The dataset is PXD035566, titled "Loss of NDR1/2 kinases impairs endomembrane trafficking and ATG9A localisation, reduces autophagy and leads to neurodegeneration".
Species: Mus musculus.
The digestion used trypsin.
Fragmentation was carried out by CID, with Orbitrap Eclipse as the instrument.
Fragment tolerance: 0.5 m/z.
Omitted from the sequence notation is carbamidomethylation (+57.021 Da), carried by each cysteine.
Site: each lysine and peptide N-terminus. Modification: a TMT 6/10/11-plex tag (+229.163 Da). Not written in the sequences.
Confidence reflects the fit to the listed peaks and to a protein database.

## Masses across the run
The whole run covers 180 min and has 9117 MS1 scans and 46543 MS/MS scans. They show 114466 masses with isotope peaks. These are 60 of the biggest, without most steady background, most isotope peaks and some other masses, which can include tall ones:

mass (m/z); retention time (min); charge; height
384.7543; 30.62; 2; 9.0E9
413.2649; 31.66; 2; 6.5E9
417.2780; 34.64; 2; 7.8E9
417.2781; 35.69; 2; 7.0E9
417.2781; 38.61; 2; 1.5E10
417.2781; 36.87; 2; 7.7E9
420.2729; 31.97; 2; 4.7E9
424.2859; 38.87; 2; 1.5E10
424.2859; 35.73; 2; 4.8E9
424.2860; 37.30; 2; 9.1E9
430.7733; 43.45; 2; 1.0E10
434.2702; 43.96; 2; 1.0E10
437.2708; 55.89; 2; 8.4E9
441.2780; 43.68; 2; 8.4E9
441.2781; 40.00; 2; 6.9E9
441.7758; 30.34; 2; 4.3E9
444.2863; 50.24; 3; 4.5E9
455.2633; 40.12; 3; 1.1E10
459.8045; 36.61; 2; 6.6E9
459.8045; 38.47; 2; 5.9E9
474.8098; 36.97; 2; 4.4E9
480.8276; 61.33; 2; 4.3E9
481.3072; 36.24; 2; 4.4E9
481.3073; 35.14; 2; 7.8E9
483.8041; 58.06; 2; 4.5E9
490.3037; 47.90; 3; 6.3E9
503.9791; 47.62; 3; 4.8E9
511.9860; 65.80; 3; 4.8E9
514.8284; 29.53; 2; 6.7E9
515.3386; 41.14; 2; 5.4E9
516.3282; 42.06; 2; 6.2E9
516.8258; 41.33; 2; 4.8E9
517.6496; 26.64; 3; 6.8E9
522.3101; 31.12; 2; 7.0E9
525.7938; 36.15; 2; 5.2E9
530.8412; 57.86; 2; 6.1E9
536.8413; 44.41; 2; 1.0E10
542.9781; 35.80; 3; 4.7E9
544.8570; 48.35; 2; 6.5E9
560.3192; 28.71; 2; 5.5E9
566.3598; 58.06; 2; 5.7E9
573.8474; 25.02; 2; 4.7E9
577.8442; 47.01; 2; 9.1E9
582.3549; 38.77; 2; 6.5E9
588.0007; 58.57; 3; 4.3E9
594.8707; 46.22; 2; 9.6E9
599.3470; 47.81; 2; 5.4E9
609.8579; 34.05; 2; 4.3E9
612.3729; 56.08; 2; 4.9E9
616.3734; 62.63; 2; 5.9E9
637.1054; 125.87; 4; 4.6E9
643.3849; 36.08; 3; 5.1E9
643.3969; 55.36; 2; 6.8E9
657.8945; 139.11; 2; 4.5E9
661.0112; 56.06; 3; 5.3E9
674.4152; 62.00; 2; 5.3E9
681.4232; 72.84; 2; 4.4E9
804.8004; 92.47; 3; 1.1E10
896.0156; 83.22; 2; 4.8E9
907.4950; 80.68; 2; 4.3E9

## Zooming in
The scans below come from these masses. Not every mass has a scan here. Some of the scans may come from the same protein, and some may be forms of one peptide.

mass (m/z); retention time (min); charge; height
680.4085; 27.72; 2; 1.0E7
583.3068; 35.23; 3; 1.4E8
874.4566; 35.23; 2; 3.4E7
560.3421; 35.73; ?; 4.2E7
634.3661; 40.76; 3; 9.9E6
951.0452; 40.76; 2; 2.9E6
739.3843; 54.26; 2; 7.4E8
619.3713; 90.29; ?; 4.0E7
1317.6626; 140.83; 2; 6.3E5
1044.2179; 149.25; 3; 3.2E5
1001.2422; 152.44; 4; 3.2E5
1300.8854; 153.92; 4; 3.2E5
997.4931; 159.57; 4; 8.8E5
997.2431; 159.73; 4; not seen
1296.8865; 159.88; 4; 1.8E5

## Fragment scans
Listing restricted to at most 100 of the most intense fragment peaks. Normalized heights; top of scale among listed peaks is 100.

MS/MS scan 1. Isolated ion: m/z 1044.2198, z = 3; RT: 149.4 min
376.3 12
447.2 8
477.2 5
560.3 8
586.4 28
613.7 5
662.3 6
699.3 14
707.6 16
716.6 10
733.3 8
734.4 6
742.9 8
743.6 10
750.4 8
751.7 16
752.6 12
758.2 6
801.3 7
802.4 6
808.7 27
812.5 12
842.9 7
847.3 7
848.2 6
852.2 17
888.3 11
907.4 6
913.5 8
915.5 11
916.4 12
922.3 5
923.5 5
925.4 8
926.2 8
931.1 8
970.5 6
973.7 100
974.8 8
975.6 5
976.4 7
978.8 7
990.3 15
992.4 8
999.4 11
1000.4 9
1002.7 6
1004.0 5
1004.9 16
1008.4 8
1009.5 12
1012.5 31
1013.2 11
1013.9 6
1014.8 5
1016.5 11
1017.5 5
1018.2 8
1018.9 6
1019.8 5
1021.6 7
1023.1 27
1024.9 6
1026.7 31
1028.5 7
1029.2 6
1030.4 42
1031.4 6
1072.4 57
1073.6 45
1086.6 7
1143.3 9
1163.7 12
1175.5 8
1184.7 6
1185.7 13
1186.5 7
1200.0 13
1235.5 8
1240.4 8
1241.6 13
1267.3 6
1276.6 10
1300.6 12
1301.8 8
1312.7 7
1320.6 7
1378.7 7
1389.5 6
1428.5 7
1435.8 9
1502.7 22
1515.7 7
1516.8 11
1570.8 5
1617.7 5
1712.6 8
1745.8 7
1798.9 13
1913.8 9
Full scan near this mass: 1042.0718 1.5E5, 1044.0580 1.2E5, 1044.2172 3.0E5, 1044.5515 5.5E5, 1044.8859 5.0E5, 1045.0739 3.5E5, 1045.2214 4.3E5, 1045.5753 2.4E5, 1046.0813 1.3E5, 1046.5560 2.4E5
First choice: TRSPDVISSASTALSQDIPEIASEALSR
Estimated probability: 99%
Assigned peaks: 662.3 (y6) | 733.3 (y7) | 1072.4 (y10) | 1185.7 (y11) | 1300.6 (y12) | 1428.5 (y13) | 1515.7 (y14) | 716.6 (b12^2) | 1502.7 (b13) | 808.7 (b14^2) | 852.2 (b15^2) | 916.4 (b16^2) | 973.7 (b17^2) | 1030.4 (b18^2) | 1143.3 (b20^2) | 1200.0 (b21^2) | 1235.5 (b22^2) | 1378.7 (b25^2) | 1312.7 (b11-H2O) | 842.9 (b15-H2O^2) | 1073.6 (y10 iso1) | 1186.5 (y11 iso1) | 1301.8 (y12 iso1)

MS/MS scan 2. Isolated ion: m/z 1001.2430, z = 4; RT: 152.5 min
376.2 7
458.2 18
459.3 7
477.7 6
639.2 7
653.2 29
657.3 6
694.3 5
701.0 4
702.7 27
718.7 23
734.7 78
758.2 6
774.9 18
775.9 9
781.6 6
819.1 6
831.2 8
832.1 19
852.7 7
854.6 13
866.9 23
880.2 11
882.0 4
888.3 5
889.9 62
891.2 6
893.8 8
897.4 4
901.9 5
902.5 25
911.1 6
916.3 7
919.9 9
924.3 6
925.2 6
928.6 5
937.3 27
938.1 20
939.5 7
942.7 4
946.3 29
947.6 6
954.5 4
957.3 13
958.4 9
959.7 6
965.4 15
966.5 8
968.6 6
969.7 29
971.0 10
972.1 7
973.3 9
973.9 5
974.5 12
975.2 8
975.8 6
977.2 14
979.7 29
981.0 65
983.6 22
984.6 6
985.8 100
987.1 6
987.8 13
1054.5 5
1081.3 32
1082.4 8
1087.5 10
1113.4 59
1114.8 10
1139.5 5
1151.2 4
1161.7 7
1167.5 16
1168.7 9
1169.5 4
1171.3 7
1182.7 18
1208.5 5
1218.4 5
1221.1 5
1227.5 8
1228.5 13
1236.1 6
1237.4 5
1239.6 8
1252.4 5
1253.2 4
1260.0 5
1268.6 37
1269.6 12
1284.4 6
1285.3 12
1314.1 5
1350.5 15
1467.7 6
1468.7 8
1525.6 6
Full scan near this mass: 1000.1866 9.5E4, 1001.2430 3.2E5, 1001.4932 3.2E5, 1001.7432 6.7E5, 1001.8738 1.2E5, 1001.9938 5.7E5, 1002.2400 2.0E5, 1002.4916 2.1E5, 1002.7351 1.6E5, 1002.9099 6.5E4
First choice: IDPLTLDGLHMLNDPDM(+15.99)VLADPATEDTFRM(+15.99)DRL
Estimated probability: 90%
Assigned peaks: 954.5 (y7) | 1467.7 (y12) | 734.7 (y12^2) | 1113.4 (y19^2) | 1227.5 (y21^2) | 983.6 (y25^3) | 458.2 (b2) | 1054.5 (b8) | 1167.5 (b9) | 653.2 (b10^2) | 718.7 (b11^2) | 832.1 (b13^2) | 889.9 (b14^2) | 1268.6 (b21^2) | 854.6 (a6) | 774.9 (b12^2 or y20-H2O^3) | 459.3 (b2 iso1) | 1168.7 (b9 iso1)

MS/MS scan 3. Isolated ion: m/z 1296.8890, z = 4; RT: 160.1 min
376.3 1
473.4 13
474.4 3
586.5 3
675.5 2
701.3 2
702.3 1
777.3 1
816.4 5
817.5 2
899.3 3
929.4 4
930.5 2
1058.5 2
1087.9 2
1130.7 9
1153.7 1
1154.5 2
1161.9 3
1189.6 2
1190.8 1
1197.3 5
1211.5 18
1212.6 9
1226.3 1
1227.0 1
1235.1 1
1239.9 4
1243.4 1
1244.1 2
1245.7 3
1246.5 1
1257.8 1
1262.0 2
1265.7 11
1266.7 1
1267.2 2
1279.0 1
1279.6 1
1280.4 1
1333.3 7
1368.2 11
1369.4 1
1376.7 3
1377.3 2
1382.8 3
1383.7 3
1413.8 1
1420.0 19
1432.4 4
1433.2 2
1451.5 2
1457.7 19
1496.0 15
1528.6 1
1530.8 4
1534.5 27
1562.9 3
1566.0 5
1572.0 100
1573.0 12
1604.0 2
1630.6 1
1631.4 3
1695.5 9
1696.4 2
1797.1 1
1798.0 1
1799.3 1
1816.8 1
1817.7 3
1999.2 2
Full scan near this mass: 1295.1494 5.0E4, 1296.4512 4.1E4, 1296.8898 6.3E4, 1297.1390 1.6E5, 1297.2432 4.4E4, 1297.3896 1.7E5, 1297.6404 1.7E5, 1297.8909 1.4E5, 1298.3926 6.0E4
First choice: RITVEEALAHPYLEQYYDPTDEPVAEEPFTFDMELDDLPK
Estimated probability: 99%
Assigned peaks: 473.4 (y2) | 586.5 (y3) | 701.3 (y4) | 816.4 (y5) | 929.4 (y6) | 1058.5 (y7) | 1451.5 (y10) | 1382.8 (y22^2) | 1496.0 (y36^3) | 1562.9 (y38^3) | 675.5 (b10^2) | 1432.4 (b22^2) | 1566.0 (b25^2) | 1130.7 (b27^3) | 1211.5 (b18^2 or b29^3) | 474.4 (y2 iso1) | 702.3 (y4 iso1) | 817.5 (y5 iso1) | 930.5 (y6 iso1)

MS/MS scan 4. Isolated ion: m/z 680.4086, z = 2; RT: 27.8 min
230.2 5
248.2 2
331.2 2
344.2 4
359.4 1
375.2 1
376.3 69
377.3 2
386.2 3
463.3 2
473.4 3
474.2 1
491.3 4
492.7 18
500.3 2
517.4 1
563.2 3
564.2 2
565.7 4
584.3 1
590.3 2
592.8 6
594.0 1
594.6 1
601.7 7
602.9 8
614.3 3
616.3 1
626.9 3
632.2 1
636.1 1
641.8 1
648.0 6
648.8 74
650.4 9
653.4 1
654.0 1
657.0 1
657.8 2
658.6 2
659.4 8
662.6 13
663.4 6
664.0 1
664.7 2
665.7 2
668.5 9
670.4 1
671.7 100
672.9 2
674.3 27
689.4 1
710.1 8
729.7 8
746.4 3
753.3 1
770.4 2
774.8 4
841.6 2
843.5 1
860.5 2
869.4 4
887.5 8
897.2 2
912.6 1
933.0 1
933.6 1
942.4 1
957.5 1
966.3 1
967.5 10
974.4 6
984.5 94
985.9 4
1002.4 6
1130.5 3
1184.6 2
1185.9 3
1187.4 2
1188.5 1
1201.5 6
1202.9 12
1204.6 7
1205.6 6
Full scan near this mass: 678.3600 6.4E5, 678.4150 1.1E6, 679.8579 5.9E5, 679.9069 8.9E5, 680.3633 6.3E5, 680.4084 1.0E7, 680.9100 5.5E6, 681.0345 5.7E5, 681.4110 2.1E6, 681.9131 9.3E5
First choice: RNNGVVDK
Estimated probability: 99%
Assigned peaks: 376.3 (y1) | 491.3 (y2) | 590.3 (y3) | 746.4 (y5) | 860.5 (y6) | 974.4 (y7) | 386.2 (b1) | 614.3 (b3) | 869.4 (b6) | 984.5 (b7) | 492.7 (b7^2) | 473.4 (y2-H2O) | 967.5 (b7-NH3) | 671.7 (precursor-H2O^2) | 377.3 (y1 iso1)

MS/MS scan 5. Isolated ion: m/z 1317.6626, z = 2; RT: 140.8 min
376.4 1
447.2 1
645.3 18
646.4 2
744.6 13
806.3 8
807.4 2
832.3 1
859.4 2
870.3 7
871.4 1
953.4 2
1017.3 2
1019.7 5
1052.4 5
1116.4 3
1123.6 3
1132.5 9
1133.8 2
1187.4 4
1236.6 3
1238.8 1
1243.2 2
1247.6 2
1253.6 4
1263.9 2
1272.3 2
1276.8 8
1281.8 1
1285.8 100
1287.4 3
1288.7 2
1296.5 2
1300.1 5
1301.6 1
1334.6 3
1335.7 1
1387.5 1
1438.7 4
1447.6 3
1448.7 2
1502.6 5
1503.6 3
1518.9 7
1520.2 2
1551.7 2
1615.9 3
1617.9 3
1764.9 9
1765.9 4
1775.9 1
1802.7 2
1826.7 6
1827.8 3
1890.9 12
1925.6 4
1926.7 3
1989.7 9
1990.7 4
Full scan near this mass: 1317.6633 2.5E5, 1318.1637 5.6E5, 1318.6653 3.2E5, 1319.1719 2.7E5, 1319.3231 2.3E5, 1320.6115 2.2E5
First choice: M(+15.99)SSFGDFVALSDICDVPTAK
Estimated probability: 99%
Assigned peaks: 645.3 (y4) | 744.6 (y5) | 859.4 (y6) | 1019.7 (y7) | 1132.5 (y8) | 1247.6 (y9) | 1334.6 (y10) | 1447.6 (y11) | 1518.9 (y12) | 1617.9 (y13) | 1764.9 (y14) | 870.3 (b6) | 1017.3 (b7) | 1116.4 (b8) | 1187.4 (b9) | 1502.6 (b12) | 1615.9 (b13) | 1890.9 (b15) | 1989.7 (b16) | 646.4 (y4 iso1) | 871.4 (b6 iso1) | 1335.7 (y10 iso1) | 1448.7 (y11 iso1) | 1503.6 (b12 iso1) | 1765.9 (y14 iso1) | 1990.7 (b16 iso1)

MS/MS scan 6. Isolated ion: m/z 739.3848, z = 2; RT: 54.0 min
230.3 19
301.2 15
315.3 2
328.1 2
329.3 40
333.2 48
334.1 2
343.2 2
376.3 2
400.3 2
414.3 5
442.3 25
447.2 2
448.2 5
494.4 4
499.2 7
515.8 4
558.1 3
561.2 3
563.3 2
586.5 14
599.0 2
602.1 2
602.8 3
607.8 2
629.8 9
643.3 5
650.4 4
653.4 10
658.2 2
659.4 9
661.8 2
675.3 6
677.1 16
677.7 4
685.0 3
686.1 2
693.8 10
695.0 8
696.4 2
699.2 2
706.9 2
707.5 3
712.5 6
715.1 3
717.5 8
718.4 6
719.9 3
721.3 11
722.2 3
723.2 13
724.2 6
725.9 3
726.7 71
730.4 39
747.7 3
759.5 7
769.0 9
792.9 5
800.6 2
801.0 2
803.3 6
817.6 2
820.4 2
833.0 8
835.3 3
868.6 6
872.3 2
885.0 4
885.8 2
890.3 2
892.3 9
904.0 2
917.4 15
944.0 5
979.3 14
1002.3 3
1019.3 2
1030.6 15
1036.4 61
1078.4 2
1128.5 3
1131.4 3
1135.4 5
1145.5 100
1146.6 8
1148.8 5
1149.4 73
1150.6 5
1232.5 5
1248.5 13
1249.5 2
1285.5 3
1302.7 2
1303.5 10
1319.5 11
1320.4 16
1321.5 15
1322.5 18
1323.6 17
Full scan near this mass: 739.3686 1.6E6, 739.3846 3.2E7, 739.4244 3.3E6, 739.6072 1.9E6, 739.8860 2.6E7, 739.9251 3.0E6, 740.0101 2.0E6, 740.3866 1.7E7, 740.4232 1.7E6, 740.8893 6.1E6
First choice: VIGSGCNLDSAR
Estimated probability: 99%
Assigned peaks: 333.2 (y3) | 448.2 (y4) | 561.2 (y5) | 675.3 (y6) | 835.3 (y7) | 892.3 (y8) | 979.3 (y9) | 1036.4 (y10) | 1149.4 (y11) | 329.3 (b1) | 442.3 (b2) | 499.2 (b3) | 586.5 (b4) | 643.3 (b5) | 803.3 (b6) | 917.4 (b7) | 1030.6 (b8) | 1145.5 (b9) | 1232.5 (b10) | 1303.5 (b11) | 658.2 (y6-NH3) | 1128.5 (b9-NH3) | 301.2 (a1) | 414.3 (a2) | 730.4 (precursor-H2O^2) | 1146.6 (b9 iso1) | 1150.6 (y11 iso1)

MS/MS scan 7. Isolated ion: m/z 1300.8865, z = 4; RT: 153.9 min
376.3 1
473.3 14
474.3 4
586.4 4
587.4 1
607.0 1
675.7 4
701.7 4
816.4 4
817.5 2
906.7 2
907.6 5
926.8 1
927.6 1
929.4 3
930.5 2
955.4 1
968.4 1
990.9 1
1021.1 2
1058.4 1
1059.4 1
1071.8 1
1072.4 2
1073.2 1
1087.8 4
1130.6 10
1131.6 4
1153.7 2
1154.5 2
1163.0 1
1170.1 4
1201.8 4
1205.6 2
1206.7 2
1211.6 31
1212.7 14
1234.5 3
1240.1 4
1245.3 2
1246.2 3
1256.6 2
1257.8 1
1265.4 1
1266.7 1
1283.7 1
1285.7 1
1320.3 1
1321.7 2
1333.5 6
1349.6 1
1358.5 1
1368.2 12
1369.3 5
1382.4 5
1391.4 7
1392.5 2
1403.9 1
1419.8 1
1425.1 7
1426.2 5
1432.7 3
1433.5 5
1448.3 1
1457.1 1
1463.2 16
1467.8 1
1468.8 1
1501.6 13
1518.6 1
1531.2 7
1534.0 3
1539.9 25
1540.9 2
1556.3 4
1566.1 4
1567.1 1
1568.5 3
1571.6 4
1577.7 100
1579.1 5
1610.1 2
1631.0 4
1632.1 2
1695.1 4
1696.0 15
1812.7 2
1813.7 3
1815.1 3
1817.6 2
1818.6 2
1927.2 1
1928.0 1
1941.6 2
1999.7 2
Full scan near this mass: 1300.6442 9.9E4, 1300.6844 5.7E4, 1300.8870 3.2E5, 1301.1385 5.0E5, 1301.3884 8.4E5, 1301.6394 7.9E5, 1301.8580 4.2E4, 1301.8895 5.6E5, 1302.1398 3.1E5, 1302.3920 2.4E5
Compared with scan 3, this peptide measures about 15.99 Da heavier. Recurring here: that scan's b25^2, b27^3, y2, y3, y5 and y6. Shifted by that mass, divided by the ion's charge: that scan's y36^3 to 1501.6.
First choice: RITVEEALAHPYLEQYYDPTDEPVAEEPFTFDM(+15.99)ELDDLPK
Estimated probability: 99%
Assigned peaks: 473.3 (y2) | 586.4 (y3) | 816.4 (y5) | 929.4 (y6) | 1501.6 (y36^3) | 1153.7 (b17^2) | 1368.2 (b21^2) | 1566.1 (b25^2) | 1130.6 (b27^3) | 1211.6 (b29^3 or b18^2) | 474.3 (y2 iso1) | 587.4 (y3 iso1) | 817.5 (y5 iso1) | 930.5 (y6 iso1)

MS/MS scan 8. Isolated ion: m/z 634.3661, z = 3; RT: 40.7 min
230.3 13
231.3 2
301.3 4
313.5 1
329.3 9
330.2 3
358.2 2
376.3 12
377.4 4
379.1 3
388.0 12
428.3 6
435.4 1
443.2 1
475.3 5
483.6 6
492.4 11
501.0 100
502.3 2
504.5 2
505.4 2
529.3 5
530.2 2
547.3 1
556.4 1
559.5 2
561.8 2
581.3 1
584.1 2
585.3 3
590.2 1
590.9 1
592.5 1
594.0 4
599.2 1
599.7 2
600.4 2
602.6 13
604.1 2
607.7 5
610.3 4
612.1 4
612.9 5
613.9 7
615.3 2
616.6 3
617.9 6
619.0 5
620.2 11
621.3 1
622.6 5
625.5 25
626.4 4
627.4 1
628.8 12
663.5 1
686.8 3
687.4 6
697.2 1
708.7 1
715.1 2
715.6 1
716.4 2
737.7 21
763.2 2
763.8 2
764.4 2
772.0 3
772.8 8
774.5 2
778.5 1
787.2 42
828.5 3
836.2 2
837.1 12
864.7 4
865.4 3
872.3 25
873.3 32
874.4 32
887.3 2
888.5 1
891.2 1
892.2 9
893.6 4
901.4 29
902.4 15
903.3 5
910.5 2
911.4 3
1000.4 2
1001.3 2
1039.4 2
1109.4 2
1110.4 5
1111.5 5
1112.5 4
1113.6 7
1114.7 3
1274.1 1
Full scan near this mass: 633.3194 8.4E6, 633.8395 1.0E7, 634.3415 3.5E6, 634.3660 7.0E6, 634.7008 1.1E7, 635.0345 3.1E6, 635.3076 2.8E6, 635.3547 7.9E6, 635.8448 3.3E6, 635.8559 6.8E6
First choice: VVTVSGEPEQNRK
Estimated probability: 99%
Assigned peaks: 376.3 (y1) | 388.0 (y4^2) | 501.0 (y6^2) | 594.0 (y8^2) | 686.8 (y10^2) | 737.7 (y11^2) | 787.2 (y12^2) | 329.3 (b1) | 428.3 (b2) | 529.3 (b3) | 901.4 (b7) | 301.3 (a1) | 377.4 (y1 iso1) | 530.2 (b3 iso1) | 902.4 (b7 iso1)

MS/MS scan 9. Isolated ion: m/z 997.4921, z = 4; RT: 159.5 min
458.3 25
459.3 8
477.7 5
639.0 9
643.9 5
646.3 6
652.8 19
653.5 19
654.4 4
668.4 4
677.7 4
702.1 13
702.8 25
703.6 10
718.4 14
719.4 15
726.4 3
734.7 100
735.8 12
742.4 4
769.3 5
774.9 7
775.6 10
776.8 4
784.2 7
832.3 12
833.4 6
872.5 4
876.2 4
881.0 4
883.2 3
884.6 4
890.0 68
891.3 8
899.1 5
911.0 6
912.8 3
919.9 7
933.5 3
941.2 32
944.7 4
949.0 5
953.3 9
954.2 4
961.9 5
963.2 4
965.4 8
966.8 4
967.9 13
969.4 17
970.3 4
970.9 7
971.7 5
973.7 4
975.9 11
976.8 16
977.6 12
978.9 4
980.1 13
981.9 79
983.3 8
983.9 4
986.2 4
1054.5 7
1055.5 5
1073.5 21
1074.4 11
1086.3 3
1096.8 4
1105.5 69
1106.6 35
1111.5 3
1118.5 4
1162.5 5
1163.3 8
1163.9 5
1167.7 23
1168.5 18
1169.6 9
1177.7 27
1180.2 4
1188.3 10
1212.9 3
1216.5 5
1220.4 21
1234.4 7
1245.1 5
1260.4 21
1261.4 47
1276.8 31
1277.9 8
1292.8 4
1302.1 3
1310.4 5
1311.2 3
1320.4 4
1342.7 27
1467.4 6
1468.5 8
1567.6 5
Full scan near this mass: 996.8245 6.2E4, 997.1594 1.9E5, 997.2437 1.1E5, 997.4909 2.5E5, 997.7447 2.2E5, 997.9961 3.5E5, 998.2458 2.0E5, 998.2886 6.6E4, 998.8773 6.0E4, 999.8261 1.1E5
Relative to scan 2, this peptide measures about 15.00 Da lighter. The peaks in common include that scan's b2, b8, b10^2, b11^2, b13^2, b14^2 and y12^2. Shifted by that mass, divided by the ion's charge: that scan's y19^2 to 1105.5, y21^2 to 1220.4.
First choice: IDPLTLDGLHMLN(+0.98)DPDMVLADPATEDTFRM(+15.99)DRL
Estimated probability: 75%
Other contenders: IDPLTLDGLHMLNDPDMVLADPATEDTFRM(+15.99)DRL via the M+1 peak, probability 15%
Either deamidation, or the instrument picked a heavier isotope.
Assigned peaks (first sequence): 734.7 (y12^2) | 933.5 (y16^2) | 1105.5 (y19^2) | 1162.5 (y20^2) | 1220.4 (y21^2) | 1276.8 (y22^2) | 941.2 (y24^3) | 458.3 (b2) | 668.4 (b4) | 1054.5 (b8) | 652.8 (b10^2) | 718.4 (b11^2) | 832.3 (b13^2) | 890.0 (b14^2) | 1167.7 (b9 or b19^2) | 459.3 (b2 iso1) | 1055.5 (b8 iso1)

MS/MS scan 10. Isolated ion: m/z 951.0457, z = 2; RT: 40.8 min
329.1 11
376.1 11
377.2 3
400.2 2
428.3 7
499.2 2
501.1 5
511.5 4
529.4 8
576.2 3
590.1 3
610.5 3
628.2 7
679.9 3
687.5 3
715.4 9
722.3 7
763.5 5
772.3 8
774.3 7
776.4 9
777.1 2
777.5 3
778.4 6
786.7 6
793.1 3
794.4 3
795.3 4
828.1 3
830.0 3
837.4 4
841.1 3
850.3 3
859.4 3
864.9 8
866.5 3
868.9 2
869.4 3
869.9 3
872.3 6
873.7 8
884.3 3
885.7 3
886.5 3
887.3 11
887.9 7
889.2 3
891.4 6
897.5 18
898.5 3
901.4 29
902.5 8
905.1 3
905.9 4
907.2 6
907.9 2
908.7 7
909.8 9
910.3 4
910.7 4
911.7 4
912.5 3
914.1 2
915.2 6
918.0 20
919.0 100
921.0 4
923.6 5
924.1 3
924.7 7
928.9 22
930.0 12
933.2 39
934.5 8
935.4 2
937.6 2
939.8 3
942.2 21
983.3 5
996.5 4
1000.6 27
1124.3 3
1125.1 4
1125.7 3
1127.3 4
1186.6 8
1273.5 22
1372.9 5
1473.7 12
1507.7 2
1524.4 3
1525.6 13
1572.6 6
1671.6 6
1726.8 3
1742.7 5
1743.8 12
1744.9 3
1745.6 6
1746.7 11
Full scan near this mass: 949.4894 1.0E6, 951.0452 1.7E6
The same neutral mass as scan 8, at another charge and at about the same time. The peaks in common include that scan's b1, b2, b3, b7 and y1.
First choice: VVTVSGEPEQNRK
Estimated probability: 99%
Assigned peaks: 376.1 (y1) | 774.3 (y4) | 1000.6 (y6) | 1186.6 (y8) | 1273.5 (y9) | 1473.7 (y11) | 329.1 (b1) | 428.3 (b2) | 529.4 (b3) | 715.4 (b5) | 772.3 (b6) | 901.4 (b7) | 1525.6 (b12) | 886.5 (y5-NH3) | 1507.7 (b12-H2O) | 400.2 (a2) | 942.2 (precursor-H2O^2) | 377.2 (y1 iso1) | 902.5 (b7 iso1)

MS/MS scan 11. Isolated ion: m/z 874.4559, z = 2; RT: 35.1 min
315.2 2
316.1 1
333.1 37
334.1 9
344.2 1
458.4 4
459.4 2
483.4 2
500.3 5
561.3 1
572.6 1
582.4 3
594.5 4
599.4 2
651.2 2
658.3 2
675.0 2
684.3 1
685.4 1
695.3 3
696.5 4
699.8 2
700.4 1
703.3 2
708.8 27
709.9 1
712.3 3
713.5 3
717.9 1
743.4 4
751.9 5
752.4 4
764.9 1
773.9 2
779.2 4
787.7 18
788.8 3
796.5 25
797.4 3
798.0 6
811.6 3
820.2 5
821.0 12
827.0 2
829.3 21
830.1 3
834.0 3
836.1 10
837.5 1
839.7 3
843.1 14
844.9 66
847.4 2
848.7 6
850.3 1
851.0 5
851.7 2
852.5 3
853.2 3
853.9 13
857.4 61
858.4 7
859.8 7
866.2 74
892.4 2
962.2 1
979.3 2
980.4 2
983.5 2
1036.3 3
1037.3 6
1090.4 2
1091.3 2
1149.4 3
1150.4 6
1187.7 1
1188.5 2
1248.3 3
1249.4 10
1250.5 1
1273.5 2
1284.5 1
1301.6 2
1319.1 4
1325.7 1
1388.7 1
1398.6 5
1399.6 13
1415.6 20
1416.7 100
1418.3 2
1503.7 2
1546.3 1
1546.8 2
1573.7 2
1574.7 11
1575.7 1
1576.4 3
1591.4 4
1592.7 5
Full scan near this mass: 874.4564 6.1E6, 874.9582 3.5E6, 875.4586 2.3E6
Compared with scan 6, the neutral mass is about 270.14 Da heavier. Shared peaks include scan 6's y3 and y11. Moved by the same mass: that scan's b2 to 712.3 (b4 here), b9 to 1415.6 (b11 here), b11 to 1573.7 (b13 here).
First choice: NRVIGSGCNLDSAR
Estimated probability: 99%
Assigned peaks: 333.1 (y3) | 1149.4 (y11) | 500.3 (b2) | 712.3 (b4) | 1415.6 (b11) | 708.8 (b11^2) | 1573.7 (b13) | 787.7 (b13^2) | 483.4 (b2-NH3) | 582.4 (b3-NH3) | 695.3 (b4-NH3) | 752.4 (b5-NH3) | 839.7 (b6-NH3) | 1398.6 (b11-NH3)

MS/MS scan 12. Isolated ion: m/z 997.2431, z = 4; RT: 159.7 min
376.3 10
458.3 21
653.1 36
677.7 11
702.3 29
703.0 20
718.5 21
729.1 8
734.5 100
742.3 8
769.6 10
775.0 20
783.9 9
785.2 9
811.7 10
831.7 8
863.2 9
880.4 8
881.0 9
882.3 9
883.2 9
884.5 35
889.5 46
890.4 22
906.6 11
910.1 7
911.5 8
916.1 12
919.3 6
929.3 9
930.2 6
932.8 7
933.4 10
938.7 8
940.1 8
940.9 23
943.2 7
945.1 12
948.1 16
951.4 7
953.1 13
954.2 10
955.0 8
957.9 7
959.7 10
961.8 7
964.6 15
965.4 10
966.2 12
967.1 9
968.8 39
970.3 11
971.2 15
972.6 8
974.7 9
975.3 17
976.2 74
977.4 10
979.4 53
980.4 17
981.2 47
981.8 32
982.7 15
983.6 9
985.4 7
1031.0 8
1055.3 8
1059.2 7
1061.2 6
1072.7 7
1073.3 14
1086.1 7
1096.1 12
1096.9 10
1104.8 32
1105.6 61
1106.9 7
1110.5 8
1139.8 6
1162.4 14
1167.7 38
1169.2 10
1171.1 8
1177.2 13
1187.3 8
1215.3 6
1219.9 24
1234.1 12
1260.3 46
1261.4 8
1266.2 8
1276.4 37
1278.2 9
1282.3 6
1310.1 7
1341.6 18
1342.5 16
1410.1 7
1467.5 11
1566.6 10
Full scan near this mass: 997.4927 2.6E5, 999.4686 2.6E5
Relative to scan 2, this peptide measures about 16.00 Da lighter. Recurring here: scan 2's b2, b9, b10^2, b11^2, b14^2, y12 and y12^2. Shifted by that mass, divided by the ion's charge: that scan's b21^2 to 1260.3, y21^2 to 1219.9.
First choice: IDPLTLDGLHMLNDPDMVLADPATEDTFRM(+15.99)DRL
Estimated probability: 98%
Assigned peaks: 1467.5 (y12) | 734.5 (y12^2) | 933.4 (y16^2) | 1104.8 (y19^2) | 1162.4 (y20^2) | 1219.9 (y21^2) | 1276.4 (y22^2) | 1341.6 (y23^2) | 1410.1 (y24^2) | 1073.3 (y28^3) | 1177.2 (y31^3) | 458.3 (b2) | 1167.7 (b9) | 653.1 (b10^2) | 718.5 (b11^2) | 775.0 (b12^2) | 889.5 (b14^2) | 1061.2 (b17^2) | 1110.5 (b18^2) | 1260.3 (b21^2) | 769.6 (b5 or y20-H2O^3)

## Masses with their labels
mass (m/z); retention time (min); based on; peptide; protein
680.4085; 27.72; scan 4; RNNGVVDK; Atic
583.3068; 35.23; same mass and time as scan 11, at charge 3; NRVIGSGCNLDSAR; Ldha
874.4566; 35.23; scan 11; NRVIGSGCNLDSAR; Ldha
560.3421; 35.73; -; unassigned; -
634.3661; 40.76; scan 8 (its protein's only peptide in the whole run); VVTVSGEPEQNRK; Nova1 (rests on one peptide)
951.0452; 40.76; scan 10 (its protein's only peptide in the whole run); VVTVSGEPEQNRK; Nova1 (rests on one peptide)
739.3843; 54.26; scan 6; VIGSGCNLDSAR; Ldha (or a close relative)
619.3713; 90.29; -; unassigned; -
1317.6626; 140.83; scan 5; M(+15.99)SSFGDFVALSDICDVPTAK; Atic
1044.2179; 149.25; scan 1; TRSPDVISSASTALSQDIPEIASEALSR; Edc4
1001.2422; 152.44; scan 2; IDPLTLDGLHMLNDPDM(+15.99)VLADPATEDTFRM(+15.99)DRL; Crtc1
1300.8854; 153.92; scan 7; RITVEEALAHPYLEQYYDPTDEPVAEEPFTFDM(+15.99)ELDDLPK; Mapk3
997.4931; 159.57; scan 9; IDPLTLDGLHMLN(+0.98)DPDMVLADPATEDTFRM(+15.99)DRL (uncertain); Crtc1
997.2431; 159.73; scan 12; IDPLTLDGLHMLNDPDMVLADPATEDTFRM(+15.99)DRL; Crtc1
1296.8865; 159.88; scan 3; RITVEEALAHPYLEQYYDPTDEPVAEEPFTFDMELDDLPK; Mapk3

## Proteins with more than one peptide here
- Scans 4 and 5: 2 peptides of Bifunctional purine biosynthesis protein ATIC (Atic, Q9CWJ9). These scans cover residues 312-331 and 390-397 of its 592 residues.
- Scans 6 and 11: 2 peptides of L-lactate dehydrogenase A chain (Ldha, P06151). These scans cover residues 156-169 of its 332 residues. 1 of the peptides could also come from a close relative.